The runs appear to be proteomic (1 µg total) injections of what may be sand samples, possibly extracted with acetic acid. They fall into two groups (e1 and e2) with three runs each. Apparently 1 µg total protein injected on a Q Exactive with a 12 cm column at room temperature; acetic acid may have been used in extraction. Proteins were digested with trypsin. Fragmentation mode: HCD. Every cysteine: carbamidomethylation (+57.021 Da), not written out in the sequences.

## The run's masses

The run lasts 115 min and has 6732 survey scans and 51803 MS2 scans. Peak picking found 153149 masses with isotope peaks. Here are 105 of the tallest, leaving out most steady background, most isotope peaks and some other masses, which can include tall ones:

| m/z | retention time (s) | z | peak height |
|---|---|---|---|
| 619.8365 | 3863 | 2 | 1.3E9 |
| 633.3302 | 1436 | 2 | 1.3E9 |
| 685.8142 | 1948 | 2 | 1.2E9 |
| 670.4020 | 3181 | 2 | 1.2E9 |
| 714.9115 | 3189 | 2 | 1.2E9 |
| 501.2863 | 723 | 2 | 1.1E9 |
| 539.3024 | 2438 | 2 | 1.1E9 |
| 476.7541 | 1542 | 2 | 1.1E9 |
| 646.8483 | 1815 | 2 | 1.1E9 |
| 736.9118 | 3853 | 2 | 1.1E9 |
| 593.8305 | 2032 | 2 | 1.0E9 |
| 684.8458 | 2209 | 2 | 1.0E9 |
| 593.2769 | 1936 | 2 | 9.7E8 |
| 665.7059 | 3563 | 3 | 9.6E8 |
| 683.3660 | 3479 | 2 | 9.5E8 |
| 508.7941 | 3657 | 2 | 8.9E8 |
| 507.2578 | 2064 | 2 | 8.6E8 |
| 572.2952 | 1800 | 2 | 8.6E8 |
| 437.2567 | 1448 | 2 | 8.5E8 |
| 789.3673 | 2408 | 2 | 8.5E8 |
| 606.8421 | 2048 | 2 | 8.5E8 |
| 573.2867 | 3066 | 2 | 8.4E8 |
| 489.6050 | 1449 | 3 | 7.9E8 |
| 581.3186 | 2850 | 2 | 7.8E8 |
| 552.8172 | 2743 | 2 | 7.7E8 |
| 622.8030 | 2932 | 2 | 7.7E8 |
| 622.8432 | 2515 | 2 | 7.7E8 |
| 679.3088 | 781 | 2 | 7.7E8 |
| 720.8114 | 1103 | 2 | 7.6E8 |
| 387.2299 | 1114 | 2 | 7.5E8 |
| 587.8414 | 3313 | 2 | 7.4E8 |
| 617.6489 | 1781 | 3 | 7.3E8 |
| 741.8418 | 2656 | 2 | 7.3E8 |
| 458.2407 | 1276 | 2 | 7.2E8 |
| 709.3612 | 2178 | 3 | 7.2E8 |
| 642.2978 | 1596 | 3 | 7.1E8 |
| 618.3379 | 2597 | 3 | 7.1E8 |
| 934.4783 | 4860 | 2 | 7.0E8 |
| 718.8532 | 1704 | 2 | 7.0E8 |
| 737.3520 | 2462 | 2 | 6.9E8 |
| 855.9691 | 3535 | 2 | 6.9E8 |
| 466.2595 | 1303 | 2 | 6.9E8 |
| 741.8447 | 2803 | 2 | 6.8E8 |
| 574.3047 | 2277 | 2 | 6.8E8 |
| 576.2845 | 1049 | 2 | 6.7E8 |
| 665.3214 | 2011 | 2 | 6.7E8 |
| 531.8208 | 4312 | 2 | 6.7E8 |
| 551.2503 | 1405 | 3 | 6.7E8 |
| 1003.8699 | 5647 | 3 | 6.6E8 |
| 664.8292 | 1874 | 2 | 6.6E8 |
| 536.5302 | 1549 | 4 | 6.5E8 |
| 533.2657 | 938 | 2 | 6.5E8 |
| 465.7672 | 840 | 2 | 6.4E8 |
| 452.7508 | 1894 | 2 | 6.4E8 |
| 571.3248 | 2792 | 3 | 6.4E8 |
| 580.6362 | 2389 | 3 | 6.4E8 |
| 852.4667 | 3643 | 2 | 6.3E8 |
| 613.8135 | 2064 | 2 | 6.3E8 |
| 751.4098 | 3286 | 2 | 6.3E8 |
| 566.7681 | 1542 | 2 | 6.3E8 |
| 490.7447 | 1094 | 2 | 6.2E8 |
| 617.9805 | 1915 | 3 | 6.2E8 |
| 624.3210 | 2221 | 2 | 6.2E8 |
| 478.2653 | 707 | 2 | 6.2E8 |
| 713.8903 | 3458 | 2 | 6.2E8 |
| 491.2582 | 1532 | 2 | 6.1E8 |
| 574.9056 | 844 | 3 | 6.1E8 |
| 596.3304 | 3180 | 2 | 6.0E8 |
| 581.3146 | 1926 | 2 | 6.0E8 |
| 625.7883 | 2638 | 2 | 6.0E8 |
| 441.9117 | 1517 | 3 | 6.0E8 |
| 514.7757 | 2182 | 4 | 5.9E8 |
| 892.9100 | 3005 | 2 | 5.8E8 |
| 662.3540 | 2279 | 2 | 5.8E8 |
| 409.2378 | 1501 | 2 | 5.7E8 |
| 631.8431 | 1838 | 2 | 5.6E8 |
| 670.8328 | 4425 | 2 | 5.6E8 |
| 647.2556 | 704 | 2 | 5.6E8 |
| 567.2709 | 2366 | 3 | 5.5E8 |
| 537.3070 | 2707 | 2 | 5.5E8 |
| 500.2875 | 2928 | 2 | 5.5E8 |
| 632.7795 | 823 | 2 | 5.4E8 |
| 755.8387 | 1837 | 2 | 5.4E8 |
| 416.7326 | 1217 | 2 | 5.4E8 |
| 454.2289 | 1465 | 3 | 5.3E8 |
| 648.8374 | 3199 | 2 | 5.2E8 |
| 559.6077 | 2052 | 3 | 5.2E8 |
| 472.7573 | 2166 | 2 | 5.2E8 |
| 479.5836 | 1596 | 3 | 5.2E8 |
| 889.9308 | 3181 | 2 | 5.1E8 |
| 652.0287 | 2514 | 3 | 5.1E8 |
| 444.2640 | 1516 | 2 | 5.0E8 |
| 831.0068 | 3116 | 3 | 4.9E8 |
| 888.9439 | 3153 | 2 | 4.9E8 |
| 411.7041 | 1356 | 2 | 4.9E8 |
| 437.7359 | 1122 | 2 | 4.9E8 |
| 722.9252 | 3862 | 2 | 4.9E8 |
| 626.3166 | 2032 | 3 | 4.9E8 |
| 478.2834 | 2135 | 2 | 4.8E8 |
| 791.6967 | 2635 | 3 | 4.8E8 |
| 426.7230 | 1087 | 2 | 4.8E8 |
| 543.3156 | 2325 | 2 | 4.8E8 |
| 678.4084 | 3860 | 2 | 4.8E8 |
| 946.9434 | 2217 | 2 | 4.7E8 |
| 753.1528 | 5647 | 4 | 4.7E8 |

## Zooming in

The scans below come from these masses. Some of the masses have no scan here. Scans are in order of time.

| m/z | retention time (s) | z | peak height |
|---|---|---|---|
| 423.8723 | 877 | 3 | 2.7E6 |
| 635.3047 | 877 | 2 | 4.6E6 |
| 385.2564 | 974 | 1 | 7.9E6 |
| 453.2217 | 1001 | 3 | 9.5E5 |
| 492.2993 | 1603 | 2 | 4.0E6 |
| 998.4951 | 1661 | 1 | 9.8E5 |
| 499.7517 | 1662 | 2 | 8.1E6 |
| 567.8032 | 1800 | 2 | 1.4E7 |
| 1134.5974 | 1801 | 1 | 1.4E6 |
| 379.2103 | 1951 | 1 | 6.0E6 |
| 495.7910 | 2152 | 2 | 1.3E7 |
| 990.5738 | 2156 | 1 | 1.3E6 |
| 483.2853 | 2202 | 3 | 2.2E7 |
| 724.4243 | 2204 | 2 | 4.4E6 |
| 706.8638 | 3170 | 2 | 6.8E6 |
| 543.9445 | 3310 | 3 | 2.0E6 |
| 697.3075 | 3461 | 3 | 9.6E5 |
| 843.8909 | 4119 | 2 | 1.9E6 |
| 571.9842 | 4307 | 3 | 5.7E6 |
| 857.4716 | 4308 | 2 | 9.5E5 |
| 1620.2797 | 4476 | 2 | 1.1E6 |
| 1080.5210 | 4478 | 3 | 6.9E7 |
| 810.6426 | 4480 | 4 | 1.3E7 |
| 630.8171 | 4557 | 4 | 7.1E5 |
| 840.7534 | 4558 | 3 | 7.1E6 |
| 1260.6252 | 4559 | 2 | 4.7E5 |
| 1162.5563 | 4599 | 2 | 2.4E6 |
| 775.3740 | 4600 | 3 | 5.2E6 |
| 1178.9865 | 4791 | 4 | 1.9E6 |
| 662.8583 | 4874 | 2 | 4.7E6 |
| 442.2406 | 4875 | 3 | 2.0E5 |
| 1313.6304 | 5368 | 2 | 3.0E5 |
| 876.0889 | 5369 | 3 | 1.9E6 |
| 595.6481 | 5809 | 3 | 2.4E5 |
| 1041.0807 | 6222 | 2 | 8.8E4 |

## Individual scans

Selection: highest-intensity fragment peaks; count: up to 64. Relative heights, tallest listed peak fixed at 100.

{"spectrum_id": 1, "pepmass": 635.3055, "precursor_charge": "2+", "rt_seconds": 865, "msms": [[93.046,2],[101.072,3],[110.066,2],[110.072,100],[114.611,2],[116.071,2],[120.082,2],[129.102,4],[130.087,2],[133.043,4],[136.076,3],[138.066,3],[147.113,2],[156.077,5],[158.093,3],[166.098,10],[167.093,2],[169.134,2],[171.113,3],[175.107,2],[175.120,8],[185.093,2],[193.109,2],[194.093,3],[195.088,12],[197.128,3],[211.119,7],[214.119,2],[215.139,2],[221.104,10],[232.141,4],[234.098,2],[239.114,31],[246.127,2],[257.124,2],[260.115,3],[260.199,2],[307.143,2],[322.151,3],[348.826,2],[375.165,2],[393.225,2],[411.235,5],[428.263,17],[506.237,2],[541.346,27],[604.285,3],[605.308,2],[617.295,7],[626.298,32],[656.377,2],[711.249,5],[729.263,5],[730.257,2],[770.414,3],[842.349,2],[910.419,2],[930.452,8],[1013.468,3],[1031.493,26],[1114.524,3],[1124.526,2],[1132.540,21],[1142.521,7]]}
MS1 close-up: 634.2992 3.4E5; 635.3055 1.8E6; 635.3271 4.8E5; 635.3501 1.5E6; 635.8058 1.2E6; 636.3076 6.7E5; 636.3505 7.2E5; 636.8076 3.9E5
Best candidate: HTTCNDLPVGR
Match confidence: confident, 99%
Also possible: nothing close
Matched peaks:
| m/z | ion |
|---|---|
| 110.072 | Imm-H |
| 626.298 | precursor-H2O++ |
| 239.114 | b2 |
| 541.346 | y5 |
| 1031.493 | y9 |
| 1132.540 | y10 |
| 428.263 | y4 |
| 221.104 | b2-H2O |
| 175.120 | y1 |
| 930.452 | y8 |
| 211.119 | a2 |
| 411.235 | y4-NH3 |
| 729.263 | b6 |
| 711.249 | b6-H2O |
| 133.043 | Imm-C(cam) |
| 232.141 | y2 |
| 770.414 | y7 |
| 322.151 | b3-H2O |
| 1114.524 | y10-H2O |
| 158.093 | y1-NH3 |
| 197.128 | PV internal |
| 656.377 | y6 |
| 842.349 | b7 |
| 169.134 | PV-CO internal |

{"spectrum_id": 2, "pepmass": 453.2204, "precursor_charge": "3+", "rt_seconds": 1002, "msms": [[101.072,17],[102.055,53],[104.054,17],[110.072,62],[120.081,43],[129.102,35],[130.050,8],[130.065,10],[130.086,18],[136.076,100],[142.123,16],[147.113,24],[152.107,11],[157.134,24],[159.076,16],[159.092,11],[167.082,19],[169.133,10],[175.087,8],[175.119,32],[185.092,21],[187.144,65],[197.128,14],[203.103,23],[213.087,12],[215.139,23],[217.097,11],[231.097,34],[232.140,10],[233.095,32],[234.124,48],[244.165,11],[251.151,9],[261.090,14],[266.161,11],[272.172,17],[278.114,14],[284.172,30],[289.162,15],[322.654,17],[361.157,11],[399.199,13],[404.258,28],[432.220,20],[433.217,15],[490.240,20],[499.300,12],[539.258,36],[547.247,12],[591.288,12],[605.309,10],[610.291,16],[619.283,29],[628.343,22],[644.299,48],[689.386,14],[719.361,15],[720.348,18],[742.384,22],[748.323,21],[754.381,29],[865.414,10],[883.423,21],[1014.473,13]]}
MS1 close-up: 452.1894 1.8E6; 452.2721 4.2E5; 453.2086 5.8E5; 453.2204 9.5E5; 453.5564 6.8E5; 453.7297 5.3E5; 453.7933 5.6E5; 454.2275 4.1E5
Best candidate: LTEMEGGQIDHK
Match confidence: confident, 99%
Also possible: nothing close
Matched peaks:
| m/z | ion |
|---|---|
| 187.144 | a2 |
| 110.072 | Imm-H |
| 102.055 | Imm-E |
| 129.102 | y1-H2O |
| 284.172 | y2 |
| 754.381 | y7 |
| 147.113 | y1 |
| 215.139 | b2 |
| 883.423 | y8 |
| 130.086 | y1-NH3 |
| 101.072 | Imm-Q |
| 104.054 | Imm-M |
| 197.128 | b2-H2O |
| 399.199 | y3 |
| 1014.473 | y9 |
| 266.161 | y2-H2O |
| 865.414 | y8-H2O |
Apparently also in the isolation window: REFGEEASYNR (3+), giving y1 175.119, y2 289.162, b3 433.217, b4 490.240, y4 539.258, y5 610.291, b5 619.283, b6 748.323

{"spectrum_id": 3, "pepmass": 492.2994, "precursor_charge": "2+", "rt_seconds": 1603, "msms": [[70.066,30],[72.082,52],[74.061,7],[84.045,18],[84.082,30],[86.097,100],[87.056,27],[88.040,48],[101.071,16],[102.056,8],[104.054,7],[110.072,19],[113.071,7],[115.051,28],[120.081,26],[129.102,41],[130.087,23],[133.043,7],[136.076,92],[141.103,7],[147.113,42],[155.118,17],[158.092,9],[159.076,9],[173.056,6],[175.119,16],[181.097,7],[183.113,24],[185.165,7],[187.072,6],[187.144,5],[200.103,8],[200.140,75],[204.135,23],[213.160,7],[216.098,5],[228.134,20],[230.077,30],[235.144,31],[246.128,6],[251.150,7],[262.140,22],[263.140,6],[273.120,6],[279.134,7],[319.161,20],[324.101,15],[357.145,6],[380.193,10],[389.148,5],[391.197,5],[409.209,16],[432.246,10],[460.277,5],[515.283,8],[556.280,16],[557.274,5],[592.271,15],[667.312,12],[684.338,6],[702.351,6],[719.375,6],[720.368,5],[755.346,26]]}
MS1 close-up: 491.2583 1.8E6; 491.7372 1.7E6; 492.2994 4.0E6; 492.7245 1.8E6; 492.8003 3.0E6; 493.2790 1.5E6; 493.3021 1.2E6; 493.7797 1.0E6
Best candidate: AGVLKPEAAK
Match confidence: unlikely, 30%
Also possible: nothing close
Matched peaks:
| m/z | ion |
|---|---|
| 86.097 | Imm-L/I |
| 200.140 | a3 |
| 72.082 | Imm-V |
| 147.113 | y1 |
| 129.102 | y1-H2O |
| 70.066 | Imm-P |
| 84.082 | Imm-K-NH3 |
| 130.087 | y1-NH3 |
| 228.134 | b3 |
| 84.045 | Imm-E-H2O |
| 101.071 | a2 |
| 102.056 | Imm-E |
| 515.283 | y5 |

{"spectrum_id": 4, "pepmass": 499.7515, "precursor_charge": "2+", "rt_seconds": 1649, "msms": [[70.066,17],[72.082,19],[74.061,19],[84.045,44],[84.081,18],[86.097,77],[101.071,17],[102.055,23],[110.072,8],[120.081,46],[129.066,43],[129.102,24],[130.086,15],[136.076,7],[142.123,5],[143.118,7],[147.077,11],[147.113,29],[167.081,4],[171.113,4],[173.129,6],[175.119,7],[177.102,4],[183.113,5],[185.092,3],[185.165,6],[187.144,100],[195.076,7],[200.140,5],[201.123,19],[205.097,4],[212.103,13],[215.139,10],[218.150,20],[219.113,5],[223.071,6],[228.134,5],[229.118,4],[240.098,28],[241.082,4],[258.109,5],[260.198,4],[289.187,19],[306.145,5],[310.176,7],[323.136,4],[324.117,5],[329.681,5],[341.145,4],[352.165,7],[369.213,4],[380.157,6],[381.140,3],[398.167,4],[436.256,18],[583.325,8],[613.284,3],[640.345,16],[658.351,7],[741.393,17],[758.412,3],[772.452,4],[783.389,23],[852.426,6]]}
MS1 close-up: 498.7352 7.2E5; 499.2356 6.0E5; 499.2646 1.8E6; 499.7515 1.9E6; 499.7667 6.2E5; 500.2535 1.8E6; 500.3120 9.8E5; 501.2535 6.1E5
Best candidate: EQTGFFAAK
Match confidence: confident, 99%
Also possible: nothing close
Matched peaks:
| m/z | ion |
|---|---|
| 120.081 | Imm-F |
| 84.045 | Imm-E-H2O |
| 147.113 | y1 |
| 240.098 | b2-H2O |
| 129.102 | y1-H2O |
| 102.055 | a1 |
| 218.150 | y2 |
| 74.061 | Imm-T |
| 289.187 | y3 |
| 201.123 | y2-NH3 |
| 84.081 | Imm-K-NH3 |
| 436.256 | y4 |
| 101.071 | Imm-Q |
| 741.393 | y7 |
| 640.345 | y6 |
| 130.086 | y1-NH3 |
| 583.325 | y5 |
| 352.165 | GFF internal |
| 852.426 | y8-NH3 |
| 306.145 | TGF internal |
| 258.109 | b2 |
| 200.140 | y2-H2O |
| 398.167 | b4-H2O |
| 241.082 | b2-NH3 |
| 341.145 | b3-H2O |

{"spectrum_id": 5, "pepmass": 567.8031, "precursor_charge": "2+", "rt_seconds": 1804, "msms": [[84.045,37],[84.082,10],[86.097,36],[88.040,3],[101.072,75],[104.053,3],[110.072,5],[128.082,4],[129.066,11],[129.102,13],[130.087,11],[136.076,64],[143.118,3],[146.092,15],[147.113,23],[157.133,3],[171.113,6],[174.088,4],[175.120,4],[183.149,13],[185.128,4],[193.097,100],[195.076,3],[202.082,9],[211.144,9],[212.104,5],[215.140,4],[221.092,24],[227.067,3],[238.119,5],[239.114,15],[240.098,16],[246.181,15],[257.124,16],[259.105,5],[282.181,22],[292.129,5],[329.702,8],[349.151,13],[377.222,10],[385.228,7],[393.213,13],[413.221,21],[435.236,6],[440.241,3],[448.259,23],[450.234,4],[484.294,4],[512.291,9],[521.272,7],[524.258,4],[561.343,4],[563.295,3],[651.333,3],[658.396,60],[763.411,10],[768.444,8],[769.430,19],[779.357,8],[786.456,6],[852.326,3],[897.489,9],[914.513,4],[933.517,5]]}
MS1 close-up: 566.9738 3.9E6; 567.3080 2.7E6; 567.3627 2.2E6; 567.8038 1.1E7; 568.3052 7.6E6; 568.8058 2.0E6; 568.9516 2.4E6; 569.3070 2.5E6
Best candidate: GYQQPIAMVK
Match confidence: confident, 99%
Also possible: nothing close
Matched peaks:
| m/z | ion |
|---|---|
| 193.097 | a2 |
| 101.072 | Imm-Q |
| 136.076 | Imm-Y |
| 658.396 | y6 |
| 84.045 | Imm-Q-NH3 |
| 86.097 | Imm-L/I |
| 221.092 | b2 |
| 448.259 | y4 |
| 147.113 | y1 |
| 282.181 | PIA internal |
| 413.221 | PIAM internal |
| 769.430 | y7-NH3 |
| 257.124 | QQ internal |
| 246.181 | y2 |
| 129.102 | y1-H2O |
| 183.149 | PI-CO internal |
| 349.151 | b3 |
| 130.087 | y1-NH3 |
| 377.222 | y3 |
| 84.082 | Imm-K-NH3 |
| 897.489 | y8-NH3 |
| 512.291 | PIAMV internal |
| 211.144 | PI internal |
| 329.702 | y6++ |
| 786.456 | y7 |
| 292.129 | YQ internal |
| 561.343 | y5 |
| 185.128 | IA internal |
| 914.513 | y8 |
| 104.053 | Imm-M |
| 157.133 | IA-CO internal |

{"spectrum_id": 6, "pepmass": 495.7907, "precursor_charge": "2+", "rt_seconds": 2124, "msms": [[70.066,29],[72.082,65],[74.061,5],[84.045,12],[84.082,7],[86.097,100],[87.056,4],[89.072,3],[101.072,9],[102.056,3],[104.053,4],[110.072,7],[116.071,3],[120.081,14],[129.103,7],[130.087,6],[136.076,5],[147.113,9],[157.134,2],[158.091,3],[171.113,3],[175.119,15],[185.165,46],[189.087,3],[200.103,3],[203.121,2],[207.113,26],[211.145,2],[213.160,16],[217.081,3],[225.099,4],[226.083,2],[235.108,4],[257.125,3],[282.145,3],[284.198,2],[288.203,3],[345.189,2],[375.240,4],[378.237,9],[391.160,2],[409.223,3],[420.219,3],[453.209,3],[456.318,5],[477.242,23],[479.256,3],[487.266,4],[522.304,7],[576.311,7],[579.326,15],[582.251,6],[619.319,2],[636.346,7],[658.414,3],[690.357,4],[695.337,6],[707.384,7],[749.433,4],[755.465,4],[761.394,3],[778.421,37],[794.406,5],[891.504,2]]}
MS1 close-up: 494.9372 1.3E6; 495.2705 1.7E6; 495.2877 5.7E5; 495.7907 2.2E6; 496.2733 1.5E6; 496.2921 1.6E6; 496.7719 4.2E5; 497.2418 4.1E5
Best candidate: VIAQGLSFR
Match confidence: confident, 99%
Also possible: nothing close
Matched peaks:
| m/z | ion |
|---|---|
| 86.097 | Imm-L/I |
| 72.082 | Imm-V |
| 185.165 | a2 |
| 778.421 | y7 |
| 207.113 | SF-CO internal |
| 213.160 | b2 |
| 175.119 | y1 |
| 579.326 | y5 |
| 120.081 | Imm-F |
| 84.045 | Imm-Q-NH3 |
| 101.072 | Imm-Q |
| 707.384 | y6 |
| 522.304 | y4 |
| 235.108 | SF internal |
| 690.357 | y6-NH3 |
| 200.103 | AQ internal |
| 257.125 | AQG internal |
| 171.113 | GL internal |
| 409.223 | y3 |
| 158.091 | y1-NH3 |
| 761.394 | y7-NH3 |
| 891.504 | y8 |
| 345.189 | y6-H2O++ |
| 284.198 | b3 |
Apparently also in the isolation window: TDVHEIVLVGGSTR (3+), giving b2 217.081, y4 420.219, b4 453.209, y5 477.242, y6 576.311, b5 582.251, b6 695.337, b7 794.406

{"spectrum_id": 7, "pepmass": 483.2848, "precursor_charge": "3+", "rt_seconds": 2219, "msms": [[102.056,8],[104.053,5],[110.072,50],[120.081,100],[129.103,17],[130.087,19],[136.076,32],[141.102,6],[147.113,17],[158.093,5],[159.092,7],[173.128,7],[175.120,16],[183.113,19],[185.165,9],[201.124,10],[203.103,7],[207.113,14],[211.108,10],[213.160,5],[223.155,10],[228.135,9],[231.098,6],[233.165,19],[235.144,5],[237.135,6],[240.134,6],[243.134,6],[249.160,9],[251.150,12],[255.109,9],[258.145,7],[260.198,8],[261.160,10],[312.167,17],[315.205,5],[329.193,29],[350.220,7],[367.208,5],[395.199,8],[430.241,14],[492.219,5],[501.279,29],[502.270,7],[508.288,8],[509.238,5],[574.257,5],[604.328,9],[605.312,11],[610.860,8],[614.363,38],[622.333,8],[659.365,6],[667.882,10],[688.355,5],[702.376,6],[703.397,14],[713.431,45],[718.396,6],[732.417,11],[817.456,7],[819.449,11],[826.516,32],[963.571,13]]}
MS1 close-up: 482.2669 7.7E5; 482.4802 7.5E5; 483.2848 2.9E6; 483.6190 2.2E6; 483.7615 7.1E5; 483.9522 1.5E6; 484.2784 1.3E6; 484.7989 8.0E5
Best candidate: LNGTVHLVIATPGR
Match confidence: confident, 99%
Also possible: nothing close
Matched peaks:
| m/z | ion |
|---|---|
| 110.072 | Imm-H |
| 713.431 | y7 |
| 614.363 | y6 |
| 826.516 | y8 |
| 501.279 | y5 |
| 329.193 | y3 |
| 183.113 | TV-H2O internal |
| 312.167 | y3-NH3 |
| 175.120 | y1 |
| 430.241 | y4 |
| 207.113 | y4-NH3++ |
| 963.571 | y9 |
| 251.150 | HL internal |
| 223.155 | HL-CO internal |
| 667.882 | y13++ |
| 201.124 | TV internal |
| 211.108 | b2-NH3 |
| 185.165 | LV-CO internal |
| 228.135 | b2 |
| 604.328 | b6-H2O |
| 610.860 | y12++ |
| 622.333 | b6 |
| 350.220 | VHL internal |
| 817.456 | b8-NH3 |
| 258.145 | GTV internal |
| 173.128 | TV-CO internal |
| 718.396 | b7-NH3 |
| 659.365 | y13-NH3++ |
| 237.135 | VH internal |
| 240.134 | GTV-H2O internal |
| 158.093 | y1-NH3 |
| 213.160 | LV internal |

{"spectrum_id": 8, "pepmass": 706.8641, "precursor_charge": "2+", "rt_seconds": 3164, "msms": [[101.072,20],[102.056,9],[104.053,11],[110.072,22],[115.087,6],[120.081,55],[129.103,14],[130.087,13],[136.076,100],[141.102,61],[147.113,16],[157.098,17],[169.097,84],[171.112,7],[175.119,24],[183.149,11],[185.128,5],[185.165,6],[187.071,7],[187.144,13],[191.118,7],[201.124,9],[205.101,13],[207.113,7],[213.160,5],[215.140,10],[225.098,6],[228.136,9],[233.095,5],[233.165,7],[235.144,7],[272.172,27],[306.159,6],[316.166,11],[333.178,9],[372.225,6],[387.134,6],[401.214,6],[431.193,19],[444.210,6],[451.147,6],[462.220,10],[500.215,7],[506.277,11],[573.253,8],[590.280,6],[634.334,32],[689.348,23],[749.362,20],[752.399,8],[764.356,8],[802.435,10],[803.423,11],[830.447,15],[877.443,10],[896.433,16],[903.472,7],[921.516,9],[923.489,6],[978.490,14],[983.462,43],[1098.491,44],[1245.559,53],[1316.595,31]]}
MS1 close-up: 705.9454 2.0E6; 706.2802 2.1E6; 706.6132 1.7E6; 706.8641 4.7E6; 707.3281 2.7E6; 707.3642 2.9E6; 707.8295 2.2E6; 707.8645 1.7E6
Best candidate: no confident match

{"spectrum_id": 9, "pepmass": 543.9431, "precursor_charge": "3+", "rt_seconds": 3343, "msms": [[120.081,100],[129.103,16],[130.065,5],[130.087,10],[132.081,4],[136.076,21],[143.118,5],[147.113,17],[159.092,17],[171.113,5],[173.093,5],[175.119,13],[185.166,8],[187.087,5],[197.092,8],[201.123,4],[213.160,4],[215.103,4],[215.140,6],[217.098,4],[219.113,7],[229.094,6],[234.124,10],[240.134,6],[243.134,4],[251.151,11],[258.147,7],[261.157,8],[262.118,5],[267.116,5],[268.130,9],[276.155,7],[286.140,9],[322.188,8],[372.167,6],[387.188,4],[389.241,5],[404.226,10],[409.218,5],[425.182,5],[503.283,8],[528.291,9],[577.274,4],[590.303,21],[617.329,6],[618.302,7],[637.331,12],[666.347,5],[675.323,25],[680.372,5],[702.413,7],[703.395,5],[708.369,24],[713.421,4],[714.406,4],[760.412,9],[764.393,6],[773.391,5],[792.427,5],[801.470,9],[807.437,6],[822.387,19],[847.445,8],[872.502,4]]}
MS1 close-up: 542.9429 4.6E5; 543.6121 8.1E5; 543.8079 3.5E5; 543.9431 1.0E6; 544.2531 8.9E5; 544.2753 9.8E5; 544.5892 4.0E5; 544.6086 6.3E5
Best candidate: YAHVTFFFNGGLEK
Match confidence: confident, 99%
Also possible: nothing close
Matched peaks:
| m/z | ion |
|---|---|
| 120.081 | Imm-F |
| 136.076 | Imm-Y |
| 147.113 | y1 |
| 129.103 | y1-H2O |
| 130.087 | y1-NH3 |
| 503.283 | y5 |
| 258.147 | y2-H2O |
| 276.155 | y2 |
| 764.393 | y7 |
| 229.094 | NGG internal |
| 617.329 | y6 |
| 372.167 | b3 |
| 409.218 | AHVT internal |
| 389.241 | y3 |
| 217.098 | b2-H2O |
Apparently also in the isolation window: NFYQCASGLWTQR (3+), giving y1 175.119, b2 262.118, y3 404.226, b3 425.182, y4 590.303, y6 760.412, y7 847.445

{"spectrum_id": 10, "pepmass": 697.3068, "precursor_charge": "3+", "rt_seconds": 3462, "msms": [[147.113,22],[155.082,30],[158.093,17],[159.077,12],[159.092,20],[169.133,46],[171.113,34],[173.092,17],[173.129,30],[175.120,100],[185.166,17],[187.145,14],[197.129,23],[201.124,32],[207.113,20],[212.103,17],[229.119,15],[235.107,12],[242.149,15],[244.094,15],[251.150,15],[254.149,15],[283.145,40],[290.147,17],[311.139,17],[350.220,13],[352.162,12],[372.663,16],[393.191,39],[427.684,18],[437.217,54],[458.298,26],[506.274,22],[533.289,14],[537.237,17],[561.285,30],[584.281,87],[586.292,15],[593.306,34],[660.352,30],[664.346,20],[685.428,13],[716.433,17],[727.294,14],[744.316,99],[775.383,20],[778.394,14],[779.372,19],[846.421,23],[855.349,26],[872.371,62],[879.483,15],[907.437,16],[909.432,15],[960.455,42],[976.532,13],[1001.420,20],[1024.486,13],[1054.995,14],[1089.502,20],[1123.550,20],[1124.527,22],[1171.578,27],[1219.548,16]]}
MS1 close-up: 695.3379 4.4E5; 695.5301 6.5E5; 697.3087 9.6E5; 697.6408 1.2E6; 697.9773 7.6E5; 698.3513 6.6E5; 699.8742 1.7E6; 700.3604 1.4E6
Best candidate: YFIHVDANEEQCFFDR
Match confidence: confident, 99%
Also possible: nothing close
Matched peaks:
| m/z | ion |
|---|---|
| 175.120 | y1 |
| 744.316 | y5 |
| 584.281 | y4 |
| 872.371 | y6 |
| 437.217 | y3 |
| 960.455 | b8 |
| 283.145 | a2 |
| 561.285 | b4 |
| 660.352 | b5 |
| 855.349 | y6-NH3 |
| 846.421 | b7 |
| 1001.420 | y7 |
| 1089.502 | b9 |
| 775.383 | b6 |
| 427.684 | y6-H2O++ |
| 158.093 | y1-NH3 |
| 290.147 | y2 |
| 311.139 | b2 |
| 372.663 | y5++ |
| 251.150 | IH internal |
| 244.094 | NE internal |
| 727.294 | y5-NH3 |
| 533.289 | a4 |
| 350.220 | IHV internal |
| 352.162 | HVD internal |

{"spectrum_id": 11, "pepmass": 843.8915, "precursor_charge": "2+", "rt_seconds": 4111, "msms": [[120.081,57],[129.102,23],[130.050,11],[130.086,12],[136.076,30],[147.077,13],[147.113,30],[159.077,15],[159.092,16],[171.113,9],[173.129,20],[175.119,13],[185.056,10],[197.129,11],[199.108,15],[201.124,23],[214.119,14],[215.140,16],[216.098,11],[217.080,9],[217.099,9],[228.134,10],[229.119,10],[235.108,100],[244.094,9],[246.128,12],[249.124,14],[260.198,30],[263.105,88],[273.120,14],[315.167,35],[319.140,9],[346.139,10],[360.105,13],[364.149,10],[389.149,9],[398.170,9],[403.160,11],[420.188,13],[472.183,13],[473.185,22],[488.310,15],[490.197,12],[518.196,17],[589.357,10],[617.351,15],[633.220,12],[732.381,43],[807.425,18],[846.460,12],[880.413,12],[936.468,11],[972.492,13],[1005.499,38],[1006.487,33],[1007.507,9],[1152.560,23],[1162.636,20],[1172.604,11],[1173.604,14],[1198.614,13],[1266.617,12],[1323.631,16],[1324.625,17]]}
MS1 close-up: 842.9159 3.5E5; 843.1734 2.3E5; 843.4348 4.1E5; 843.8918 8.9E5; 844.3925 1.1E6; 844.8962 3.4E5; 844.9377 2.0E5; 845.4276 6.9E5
Best candidate: DFTGNFCIDEDILK
Match confidence: confident, 99%
Also possible: nothing close
Matched peaks:
| m/z | ion |
|---|---|
| 235.108 | a2 |
| 263.105 | b2 |
| 120.081 | Imm-F |
| 732.381 | y6 |
| 1005.499 | y8 |
| 147.113 | y1 |
| 260.198 | y2 |
| 129.102 | y1-H2O |
| 1152.560 | y9 |
| 201.124 | ID-CO internal |
| 1324.625 | y11 13C |
| 518.196 | b5-NH3 |
| 1323.631 | y11 |
| 617.351 | y5 |
| 159.077 | TG internal |
| 488.310 | y4 |
| 249.124 | FT internal |
| 273.120 | TGN internal |
| 420.188 | FTGN internal |
| 360.105 | DED internal |
| 1266.617 | y10 |
| 130.086 | y1-NH3 |
| 403.160 | b4-H2O |
| 229.119 | ID internal |
| 364.149 | b3 |
| 346.139 | b3-H2O |
| 319.140 | GNF internal |
| 389.149 | CID internal |

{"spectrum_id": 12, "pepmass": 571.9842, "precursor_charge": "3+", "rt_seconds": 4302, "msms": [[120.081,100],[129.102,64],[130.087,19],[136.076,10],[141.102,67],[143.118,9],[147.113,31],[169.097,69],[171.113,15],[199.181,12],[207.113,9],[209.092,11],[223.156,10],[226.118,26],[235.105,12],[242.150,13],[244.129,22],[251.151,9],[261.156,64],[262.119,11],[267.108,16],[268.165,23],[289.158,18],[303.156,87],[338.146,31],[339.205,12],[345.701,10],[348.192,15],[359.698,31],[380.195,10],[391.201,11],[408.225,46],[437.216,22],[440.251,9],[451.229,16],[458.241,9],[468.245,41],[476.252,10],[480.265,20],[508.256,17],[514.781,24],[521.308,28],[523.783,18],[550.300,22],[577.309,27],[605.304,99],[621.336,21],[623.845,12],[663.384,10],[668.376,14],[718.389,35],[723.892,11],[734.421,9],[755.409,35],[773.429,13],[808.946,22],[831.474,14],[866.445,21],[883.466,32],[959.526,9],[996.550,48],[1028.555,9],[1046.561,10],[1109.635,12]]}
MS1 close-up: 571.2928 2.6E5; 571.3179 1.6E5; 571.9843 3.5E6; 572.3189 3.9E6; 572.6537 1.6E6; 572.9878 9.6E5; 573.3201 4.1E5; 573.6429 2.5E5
Best candidate: PAVAEHIIQSFLFNK
Match confidence: confident, 99%
Also possible: nothing close
Matched peaks:
| m/z | ion |
|---|---|
| 120.081 | Imm-F |
| 605.304 | b6 |
| 303.156 | b6++ |
| 169.097 | b2 |
| 141.102 | a2 |
| 129.102 | y1-H2O |
| 261.156 | y2 |
| 996.550 | y8 |
| 408.225 | y3 |
| 468.245 | b5 |
| 718.389 | b7 |
| 755.409 | y6 |
| 883.466 | y7 |
| 338.146 | AEH internal |
| 147.113 | y1 |
| 359.698 | b7++ |
| 521.308 | y4 |
| 577.309 | a6 |
| 514.781 | b10-H2O++ |
| 268.165 | b3 |
| 437.216 | VAEH internal |
| 244.129 | y2-NH3 |
| 808.946 | y14++ |
| 866.445 | y7-NH3 |
| 480.265 | b9++ |
| 130.087 | y1-NH3 |
| 523.783 | b10++ |
| 267.108 | EH internal |
| 451.229 | AEHI internal |
| 171.113 | AV internal |
| 348.192 | SFL internal |
| 668.376 | y5 |
| 831.474 | b8 |
| 773.429 | y13++ |
| 242.150 | IQ internal |
| 1109.635 | y9 |
| 623.845 | y10++ |
| 339.205 | b4 |
| 391.201 | y3-NH3 |
| 262.119 | FN internal |
| 723.892 | y12++ |
| 476.252 | IQSF internal |
| 223.156 | HI-CO internal |
| 1046.561 | b10 |
| 380.195 | EHI internal |
| 440.251 | a5 |
| 143.118 | AV-CO internal |
| 959.526 | b9 |
| 1028.555 | b10-H2O |
| 251.151 | HI internal |

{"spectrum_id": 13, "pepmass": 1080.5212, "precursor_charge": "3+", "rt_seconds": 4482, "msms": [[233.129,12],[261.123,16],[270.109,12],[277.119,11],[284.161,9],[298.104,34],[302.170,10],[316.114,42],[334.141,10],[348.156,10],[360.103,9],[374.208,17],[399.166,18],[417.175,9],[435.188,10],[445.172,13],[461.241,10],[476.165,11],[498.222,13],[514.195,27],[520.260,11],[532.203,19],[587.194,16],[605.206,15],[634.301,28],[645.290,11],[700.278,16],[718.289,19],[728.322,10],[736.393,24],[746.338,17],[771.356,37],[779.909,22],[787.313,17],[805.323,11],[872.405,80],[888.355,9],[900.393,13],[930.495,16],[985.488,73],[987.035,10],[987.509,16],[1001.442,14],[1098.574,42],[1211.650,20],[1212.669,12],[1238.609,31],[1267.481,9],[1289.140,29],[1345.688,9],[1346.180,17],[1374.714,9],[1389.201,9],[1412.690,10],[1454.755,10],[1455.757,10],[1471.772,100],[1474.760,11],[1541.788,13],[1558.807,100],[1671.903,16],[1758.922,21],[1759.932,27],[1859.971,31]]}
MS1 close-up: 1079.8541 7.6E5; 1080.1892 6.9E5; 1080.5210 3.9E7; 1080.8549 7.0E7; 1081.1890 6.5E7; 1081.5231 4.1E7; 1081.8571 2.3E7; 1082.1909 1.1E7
Best candidate: EGEFSLTGSDDEITSISPYLIITHNCNVK
Match confidence: confident, 99%
Also possible: nothing close
Matched peaks:
| m/z | ion |
|---|---|
| 1558.807 | y13 |
| 1471.772 | y12 |
| 872.405 | y7 |
| 985.488 | y8 |
| 316.114 | b3 |
| 1098.574 | y9 |
| 771.356 | y6 |
| 298.104 | b3-H2O |
| 1859.971 | y16 |
| 1238.609 | y22++ |
| 1289.140 | y23++ |
| 634.301 | y5 |
| 1759.932 | y15 13C |
| 736.393 | y12++ |
| 779.909 | y13++ |
| 1758.922 | y15 |
| 1211.650 | y10 |
| 532.203 | b5-H2O |
| 746.338 | b7-H2O |
| 1346.180 | y24++ 13C |
| 374.208 | PYL internal |
| 930.495 | y16++ |
| 261.123 | PY internal |
| 1671.903 | y14 |
| 1541.788 | y13-NH3 |
| 445.172 | b4-H2O |
| 233.129 | PY-CO internal |
| 645.290 | b6-H2O |
| 520.260 | y4 |
| 277.119 | EF internal |
| 334.141 | GEF internal |
| 348.156 | SPY internal |
| 461.241 | ISPY internal |
| 302.170 | SLT internal |
| 1455.757 | y12-NH3 13C |
| 987.035 | y17++ |
| 1454.755 | y12-NH3 |
| 1389.201 | y25++ |
| 1374.714 | y11 |
| 284.161 | SLT-H2O internal |
| 360.103 | DDE internal |
| 1345.688 | y24++ |
| 1267.481 | b12 |

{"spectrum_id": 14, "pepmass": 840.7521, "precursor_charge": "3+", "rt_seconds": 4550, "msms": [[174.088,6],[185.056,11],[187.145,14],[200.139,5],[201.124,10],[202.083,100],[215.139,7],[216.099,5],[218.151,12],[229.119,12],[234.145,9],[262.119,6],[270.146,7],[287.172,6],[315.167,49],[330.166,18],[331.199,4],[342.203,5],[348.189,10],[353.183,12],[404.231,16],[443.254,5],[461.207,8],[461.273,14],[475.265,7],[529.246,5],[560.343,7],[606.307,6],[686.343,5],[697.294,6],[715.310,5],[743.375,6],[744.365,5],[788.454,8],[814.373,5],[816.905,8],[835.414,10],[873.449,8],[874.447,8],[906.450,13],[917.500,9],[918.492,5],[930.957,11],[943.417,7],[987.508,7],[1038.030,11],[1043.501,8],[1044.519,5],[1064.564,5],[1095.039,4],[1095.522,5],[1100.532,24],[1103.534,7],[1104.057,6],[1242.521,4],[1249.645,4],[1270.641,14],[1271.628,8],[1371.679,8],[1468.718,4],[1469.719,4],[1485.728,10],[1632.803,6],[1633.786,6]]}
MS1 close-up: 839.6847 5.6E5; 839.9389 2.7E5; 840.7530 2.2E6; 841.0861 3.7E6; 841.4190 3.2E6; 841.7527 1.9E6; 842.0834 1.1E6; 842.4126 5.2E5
Best candidate: SNLMTIDLFNTGIGHATQMAWAK
Match confidence: confident, 99%
Also possible: nothing close
Matched peaks:
| m/z | ion |
|---|---|
| 202.083 | b2 |
| 315.167 | b3 |
| 1100.532 | y10 |
| 330.166 | TID internal |
| 404.231 | y3 |
| 187.145 | TI-CO internal |
| 1270.641 | y12 |
| 906.450 | y8 |
| 218.151 | y2 |
| 229.119 | ID internal |
| 930.957 | y17++ |
| 1038.030 | y19++ |
| 185.056 | b2-NH3 |
| 835.414 | y7 |
| 201.124 | y2-NH3 |
| 1485.728 | y14 |
| 1371.679 | y13 |
| 873.449 | y16++ |
| 1043.501 | y9 |
| 816.905 | y15++ |
| 461.207 | MTID internal |
| 215.139 | TI internal |
| 987.508 | y18++ |
| 1103.534 | y20++ |
| 475.265 | y4 |
| 287.172 | a3 |
| 606.307 | y5 |
| 743.375 | y14++ |
| 262.119 | FN internal |
| 1632.803 | y15 |
| 174.088 | a2 |
| 200.139 | y2-H2O |
| 216.099 | NT internal |
| 686.343 | y13++ |
| 529.246 | b5-H2O |
| 342.203 | IDL internal |
| 1469.719 | y14-NH3 13C |
| 1468.718 | y14-NH3 |
| 1095.039 | y20-NH3++ |
Apparently also in the isolation window: GGGGSGNEVVELTDANFEDLVLNSK (3+), giving y2 234.145, y3 348.189, y4 461.273, y5 560.343, y7 788.454, b10 814.373, y8 917.500, b11 943.417, y9 1064.564, y11 1249.645

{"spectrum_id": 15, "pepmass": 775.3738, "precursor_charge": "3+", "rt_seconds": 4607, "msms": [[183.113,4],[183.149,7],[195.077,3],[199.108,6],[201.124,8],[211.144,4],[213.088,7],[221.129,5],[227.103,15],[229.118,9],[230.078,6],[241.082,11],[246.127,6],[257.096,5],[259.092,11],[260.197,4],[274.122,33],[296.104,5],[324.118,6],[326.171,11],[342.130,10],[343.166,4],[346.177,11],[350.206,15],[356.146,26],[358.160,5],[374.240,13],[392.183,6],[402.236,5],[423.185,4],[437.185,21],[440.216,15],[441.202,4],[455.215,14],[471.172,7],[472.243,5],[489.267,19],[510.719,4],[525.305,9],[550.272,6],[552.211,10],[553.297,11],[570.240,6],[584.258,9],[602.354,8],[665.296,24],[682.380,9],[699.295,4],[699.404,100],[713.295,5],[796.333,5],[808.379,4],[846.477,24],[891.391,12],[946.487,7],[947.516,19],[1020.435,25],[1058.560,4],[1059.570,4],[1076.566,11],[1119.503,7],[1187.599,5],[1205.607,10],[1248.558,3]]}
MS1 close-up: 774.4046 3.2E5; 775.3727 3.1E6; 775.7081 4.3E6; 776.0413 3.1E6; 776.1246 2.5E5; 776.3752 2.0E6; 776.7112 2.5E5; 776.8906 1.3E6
Best candidate: LCYLDPEEVEETFPIDNLK
Match confidence: confident, 99%
Also possible: nothing close
Matched peaks:
| m/z | ion |
|---|---|
| 699.404 | y6 |
| 274.122 | b2 |
| 356.146 | PEE internal |
| 1020.435 | b8 |
| 846.477 | y7 |
| 665.296 | b5 |
| 437.185 | b3 |
| 947.516 | y8 |
| 489.267 | y4 |
| 440.216 | PIDN internal |
| 227.103 | PE internal |
| 350.206 | y6++ |
| 455.215 | LDPE internal |
| 374.240 | y3 |
| 891.391 | b7 |
| 326.171 | LDP internal |
| 259.092 | EE internal |
| 553.297 | PIDNL internal |
| 1076.566 | y9 |
| 241.082 | EE-H2O internal |
| 346.177 | TFP internal |
| 552.211 | CYLD internal |
| 342.130 | DPE internal |
| 1205.607 | y10 |
| 229.118 | LD internal |
| 584.258 | PEEVE internal |
| 682.380 | y6-NH3 |
| 201.124 | LD-CO internal |
| 602.354 | y5 |
| 213.088 | DP internal |
| 183.149 | PI-CO internal |
| 1119.503 | b9 |
| 471.172 | DPEE internal |
| 199.108 | PE-CO internal |
| 392.183 | YLD internal |
| 550.272 | b4 |
| 230.078 | DN internal |
| 246.127 | a2 |
| 324.118 | DPE-H2O internal |
| 713.295 | PEEVEE internal |
| 358.160 | EEV internal |
| 1187.599 | y10-H2O |
| 472.243 | y4-NH3 |
| 260.197 | y2 |
| 1059.570 | y9-H2O 13C |
| 1058.560 | y9-H2O |
| 211.144 | PI internal |

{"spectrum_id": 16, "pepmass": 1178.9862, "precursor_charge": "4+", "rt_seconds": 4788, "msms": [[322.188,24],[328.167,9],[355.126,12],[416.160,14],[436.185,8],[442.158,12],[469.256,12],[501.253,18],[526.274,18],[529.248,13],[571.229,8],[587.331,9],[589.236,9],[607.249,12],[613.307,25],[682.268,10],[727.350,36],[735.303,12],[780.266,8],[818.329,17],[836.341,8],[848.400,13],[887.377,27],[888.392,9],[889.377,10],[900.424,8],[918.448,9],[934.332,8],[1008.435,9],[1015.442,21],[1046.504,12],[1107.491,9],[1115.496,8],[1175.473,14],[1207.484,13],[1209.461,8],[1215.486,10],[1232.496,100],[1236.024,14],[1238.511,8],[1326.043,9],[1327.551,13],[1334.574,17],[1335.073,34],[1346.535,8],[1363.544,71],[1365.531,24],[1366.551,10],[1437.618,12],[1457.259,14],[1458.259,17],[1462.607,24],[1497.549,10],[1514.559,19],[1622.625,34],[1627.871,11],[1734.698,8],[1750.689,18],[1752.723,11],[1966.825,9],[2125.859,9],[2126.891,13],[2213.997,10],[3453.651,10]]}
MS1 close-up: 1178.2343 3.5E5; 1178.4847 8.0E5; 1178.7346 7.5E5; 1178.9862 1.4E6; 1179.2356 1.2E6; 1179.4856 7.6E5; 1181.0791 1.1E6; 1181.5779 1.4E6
Best candidate: ENESFQTCGTACEPTCGLPTPTFCTLQCVMGCQCNSGFFR at M+3
Match confidence: probable, 90%
Also possible: nothing close
Matched peaks:
| m/z | ion |
|---|---|
| 1232.496 | y10 |
| 1363.544 | y11 |
| 727.350 | y6 |
| 1622.625 | y13 |
| 1335.073 | y22++ 13C |
| 887.377 | y7 |
| 613.307 | y5 |
| 1462.607 | y12 |
| 322.188 | y2 |
| 1015.442 | y8 |
| 1514.559 | b13 |
| 1750.689 | y14 |
| 526.274 | y4 |
| 501.253 | LQCV internal |
| 818.329 | b7-H2O |
| 1334.574 | y22++ |
| 416.160 | PTCG internal |
| 1175.473 | y9 |
| 1207.484 | b11-H2O |
| 529.248 | PTCGL internal |
| 355.126 | b3-H2O |
| 442.158 | b4-H2O |
| 469.256 | y3 |
| 735.303 | b6 |
| 1497.549 | b13-NH3 |
| 682.268 | y11++ |
| 1215.486 | y10-NH3 |
| 1326.043 | y22-NH3++ |
| 589.236 | b5-H2O |
| 2125.859 | y36++ |
| 1734.698 | y29-NH3++ |
| 836.341 | b7 |

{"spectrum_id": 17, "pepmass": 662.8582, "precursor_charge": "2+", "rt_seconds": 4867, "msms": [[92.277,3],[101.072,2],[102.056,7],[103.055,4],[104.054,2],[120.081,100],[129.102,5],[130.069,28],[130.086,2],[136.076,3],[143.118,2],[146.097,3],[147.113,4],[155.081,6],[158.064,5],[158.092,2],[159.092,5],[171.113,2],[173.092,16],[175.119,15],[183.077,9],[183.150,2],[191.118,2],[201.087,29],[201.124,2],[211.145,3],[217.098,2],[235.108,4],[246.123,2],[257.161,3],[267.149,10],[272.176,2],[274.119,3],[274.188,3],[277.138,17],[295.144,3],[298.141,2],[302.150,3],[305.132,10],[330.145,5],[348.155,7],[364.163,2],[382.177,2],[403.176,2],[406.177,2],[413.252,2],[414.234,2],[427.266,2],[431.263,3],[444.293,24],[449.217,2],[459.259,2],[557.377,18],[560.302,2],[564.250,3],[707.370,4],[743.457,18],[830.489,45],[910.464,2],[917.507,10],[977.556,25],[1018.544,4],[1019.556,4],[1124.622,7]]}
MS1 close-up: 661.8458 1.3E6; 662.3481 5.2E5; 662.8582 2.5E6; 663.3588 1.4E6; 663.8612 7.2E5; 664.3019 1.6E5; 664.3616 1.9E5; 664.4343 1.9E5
Best candidate: EAFFSWIGLVR
Match confidence: confident, 99%
Also possible: nothing close
Matched peaks:
| m/z | ion |
|---|---|
| 120.081 | Imm-F |
| 830.489 | y7 |
| 201.087 | b2 |
| 977.556 | y8 |
| 444.293 | y4 |
| 743.457 | y6 |
| 557.377 | y5 |
| 173.092 | a2 |
| 175.119 | y1 |
| 267.149 | FF-CO internal |
| 183.077 | b2-H2O |
| 348.155 | b3 |
| 1124.622 | y9 |
| 102.056 | a1 |
| 159.092 | Imm-W |
| 330.145 | b3-H2O |
| 235.108 | FS internal |
| 274.119 | SW internal |
| 274.188 | y2 |
| 295.144 | FF internal |
| 564.250 | b5-H2O |
| 257.161 | y2-NH3 |
| 364.163 | FFS-H2O internal |
| 427.266 | y4-NH3 |
| 143.118 | IG-CO internal |
| 171.113 | IG internal |
| 158.092 | y1-NH3 |
| 382.177 | FFS internal |
| 246.123 | SW-CO internal |
| 217.098 | FS-H2O internal |

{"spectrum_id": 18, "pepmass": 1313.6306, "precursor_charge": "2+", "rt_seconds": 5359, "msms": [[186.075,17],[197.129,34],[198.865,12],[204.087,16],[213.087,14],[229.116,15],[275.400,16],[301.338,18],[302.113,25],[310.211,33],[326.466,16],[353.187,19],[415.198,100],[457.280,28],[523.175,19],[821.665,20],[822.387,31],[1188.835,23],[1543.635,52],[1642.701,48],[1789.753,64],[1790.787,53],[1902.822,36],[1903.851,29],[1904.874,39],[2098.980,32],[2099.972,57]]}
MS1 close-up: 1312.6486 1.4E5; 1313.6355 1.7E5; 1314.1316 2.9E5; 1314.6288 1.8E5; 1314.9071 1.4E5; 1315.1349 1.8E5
Best candidate: LWDLPVLFVCENNGFGMGTTAER
Match confidence: probable, 90%
Also possible: nothing close
Matched peaks:
| m/z | ion |
|---|---|
| 415.198 | b3 |
| 1789.753 | y16 |
| 2099.972 | y19 13C |
| 1543.635 | y14 |
| 1642.701 | y15 |
| 197.129 | PV internal |
| 310.211 | LPV internal |
| 2098.980 | y19 |
| 822.387 | y8 |
| 457.280 | PVLF internal |
| 302.113 | WD internal |

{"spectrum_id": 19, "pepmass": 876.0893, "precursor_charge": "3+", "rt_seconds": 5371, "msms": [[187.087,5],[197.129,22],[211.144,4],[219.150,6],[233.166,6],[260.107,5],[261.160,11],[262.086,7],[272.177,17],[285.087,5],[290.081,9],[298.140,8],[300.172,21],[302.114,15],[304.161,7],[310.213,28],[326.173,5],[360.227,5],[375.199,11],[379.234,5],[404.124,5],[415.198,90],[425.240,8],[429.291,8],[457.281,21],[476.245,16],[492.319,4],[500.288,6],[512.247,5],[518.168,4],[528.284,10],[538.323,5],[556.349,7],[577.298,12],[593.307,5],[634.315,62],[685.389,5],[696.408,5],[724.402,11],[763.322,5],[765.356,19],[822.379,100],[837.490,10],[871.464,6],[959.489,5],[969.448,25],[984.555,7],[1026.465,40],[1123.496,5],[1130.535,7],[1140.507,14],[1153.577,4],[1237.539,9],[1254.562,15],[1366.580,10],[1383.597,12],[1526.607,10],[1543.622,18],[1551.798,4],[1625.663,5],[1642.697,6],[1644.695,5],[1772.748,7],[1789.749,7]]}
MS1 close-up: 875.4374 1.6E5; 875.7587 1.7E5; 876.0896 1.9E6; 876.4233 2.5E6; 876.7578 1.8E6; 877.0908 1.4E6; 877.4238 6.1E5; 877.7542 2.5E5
Same neutral mass as scan 18, in a different charge state and at about the same time. Shared peaks include scan 18's b3, y8, y14, y15 and y16.
Best candidate: LWDLPVLFVCENNGFGMGTTAER
Match confidence: confident, 99%
Also possible: nothing close
Matched peaks:
| m/z | ion |
|---|---|
| 822.379 | y8 |
| 415.198 | b3 |
| 634.315 | y6 |
| 1026.465 | y10 |
| 310.213 | LPV internal |
| 969.448 | y9 |
| 197.129 | PV internal |
| 300.172 | b2 |
| 457.281 | PVLF internal |
| 765.356 | y7 |
| 1543.622 | y14 |
| 272.177 | a2 |
| 476.245 | y4 |
| 302.114 | WD internal |
| 1254.562 | y12 |
| 1140.507 | y11 |
| 577.298 | y5 |
| 1383.597 | y13 |
| 375.199 | y3 |
| 261.160 | LF internal |
| 724.402 | b6 |
| 528.284 | b4 |
| 1526.607 | y14-NH3 |
| 837.490 | b7 |
| 1366.580 | y13-NH3 |
| 1237.539 | y12-NH3 |
| 290.081 | CE internal |
| 425.240 | DLPV internal |
| 556.349 | PVLFV internal |
| 984.555 | b8 |
| 304.161 | y2 |
| 1789.749 | y16 |
| 1772.748 | y16-NH3 |
| 262.086 | CE-CO internal |
| 1642.697 | y15 |
| 500.288 | a4 |
| 233.166 | LF-CO internal |
| 404.124 | CEN internal |
| 512.247 | WDLP internal |
| 1123.496 | y11-NH3 |
| 260.107 | VC internal |
| 326.173 | DLP internal |
| 1625.663 | y15-NH3 |
| 360.227 | VLF internal |
| 696.408 | a6 |
| 211.144 | LP internal |
| 518.168 | CENN internal |

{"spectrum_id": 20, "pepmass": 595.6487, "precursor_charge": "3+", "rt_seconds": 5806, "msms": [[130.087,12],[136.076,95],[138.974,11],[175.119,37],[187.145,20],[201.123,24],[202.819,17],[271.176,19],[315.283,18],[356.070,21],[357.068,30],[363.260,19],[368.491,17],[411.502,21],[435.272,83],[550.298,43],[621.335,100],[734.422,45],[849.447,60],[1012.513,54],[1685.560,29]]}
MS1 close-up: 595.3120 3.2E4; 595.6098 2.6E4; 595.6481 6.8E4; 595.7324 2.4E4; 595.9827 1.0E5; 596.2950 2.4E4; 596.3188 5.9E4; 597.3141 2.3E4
Best candidate: LSSLQMIYDIADFIR
Match confidence: confident, 99%
Also possible: nothing close
Matched peaks:
| m/z | ion |
|---|---|
| 621.335 | y5 |
| 136.076 | Imm-Y |
| 435.272 | y3 |
| 849.447 | y7 |
| 1012.513 | y8 |
| 734.422 | y6 |
| 550.298 | y4 |
| 175.119 | y1 |
| 201.123 | b2 |
| 271.176 | y2-NH3 |

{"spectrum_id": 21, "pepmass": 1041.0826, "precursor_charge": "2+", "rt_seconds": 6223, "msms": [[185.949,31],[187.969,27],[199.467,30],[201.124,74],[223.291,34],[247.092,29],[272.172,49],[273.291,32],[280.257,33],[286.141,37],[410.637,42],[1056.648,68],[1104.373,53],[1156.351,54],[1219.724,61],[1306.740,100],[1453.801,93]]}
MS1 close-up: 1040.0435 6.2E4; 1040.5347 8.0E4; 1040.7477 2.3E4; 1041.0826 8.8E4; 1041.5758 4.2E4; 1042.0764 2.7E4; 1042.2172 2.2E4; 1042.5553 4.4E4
Best candidate: LGDIDLFSYSLSALSLLPR at M+1
Match confidence: probable, 90%
Also possible: nothing close
Matched peaks:
| m/z | ion |
|---|---|
| 1306.740 | y12 |
| 1453.801 | y13 |
| 201.124 | SL internal |
| 1056.648 | y10 |
| 1219.724 | y11 |
| 272.172 | y2 |
| 286.141 | b3 |

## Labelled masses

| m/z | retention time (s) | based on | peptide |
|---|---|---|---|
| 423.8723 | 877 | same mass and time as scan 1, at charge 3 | HTTCNDLPVGR |
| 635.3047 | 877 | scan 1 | HTTCNDLPVGR |
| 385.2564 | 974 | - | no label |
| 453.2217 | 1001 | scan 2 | LTEMEGGQIDHK |
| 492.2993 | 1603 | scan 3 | AGVLKPEAAK (only a guess) |
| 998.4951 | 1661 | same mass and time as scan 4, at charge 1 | EQTGFFAAK |
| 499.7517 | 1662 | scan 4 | EQTGFFAAK |
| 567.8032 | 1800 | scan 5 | GYQQPIAMVK |
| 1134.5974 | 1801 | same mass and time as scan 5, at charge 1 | GYQQPIAMVK |
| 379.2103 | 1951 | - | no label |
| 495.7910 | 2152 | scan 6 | VIAQGLSFR |
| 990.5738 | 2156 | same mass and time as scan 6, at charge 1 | VIAQGLSFR |
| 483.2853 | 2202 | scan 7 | LNGTVHLVIATPGR |
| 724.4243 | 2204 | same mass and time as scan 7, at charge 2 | LNGTVHLVIATPGR |
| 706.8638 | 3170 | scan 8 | no label |
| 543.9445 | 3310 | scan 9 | YAHVTFFFNGGLEK |
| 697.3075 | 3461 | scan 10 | YFIHVDANEEQCFFDR |
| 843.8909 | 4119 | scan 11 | DFTGNFCIDEDILK |
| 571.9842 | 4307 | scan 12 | PAVAEHIIQSFLFNK |
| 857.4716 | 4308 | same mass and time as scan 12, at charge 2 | PAVAEHIIQSFLFNK |
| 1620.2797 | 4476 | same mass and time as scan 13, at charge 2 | EGEFSLTGSDDEITSISPYLIITHNCNVK |
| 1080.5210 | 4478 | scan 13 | EGEFSLTGSDDEITSISPYLIITHNCNVK |
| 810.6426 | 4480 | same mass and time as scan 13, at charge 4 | EGEFSLTGSDDEITSISPYLIITHNCNVK |
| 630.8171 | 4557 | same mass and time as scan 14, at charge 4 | SNLMTIDLFNTGIGHATQMAWAK |
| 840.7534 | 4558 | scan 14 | SNLMTIDLFNTGIGHATQMAWAK |
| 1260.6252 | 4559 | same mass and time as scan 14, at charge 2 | SNLMTIDLFNTGIGHATQMAWAK |
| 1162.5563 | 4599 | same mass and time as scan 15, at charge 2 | LCYLDPEEVEETFPIDNLK |
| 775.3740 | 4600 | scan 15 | LCYLDPEEVEETFPIDNLK |
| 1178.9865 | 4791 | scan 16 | ENESFQTCGTACEPTCGLPTPTFCTLQCVMGCQCNSGFFR at M+3 |
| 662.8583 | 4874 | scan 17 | EAFFSWIGLVR |
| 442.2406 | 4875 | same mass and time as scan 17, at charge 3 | EAFFSWIGLVR |
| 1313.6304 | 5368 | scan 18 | LWDLPVLFVCENNGFGMGTTAER |
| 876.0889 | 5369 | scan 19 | LWDLPVLFVCENNGFGMGTTAER |
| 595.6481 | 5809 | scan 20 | LSSLQMIYDIADFIR |
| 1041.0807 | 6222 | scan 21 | LGDIDLFSYSLSALSLLPR at M+1 |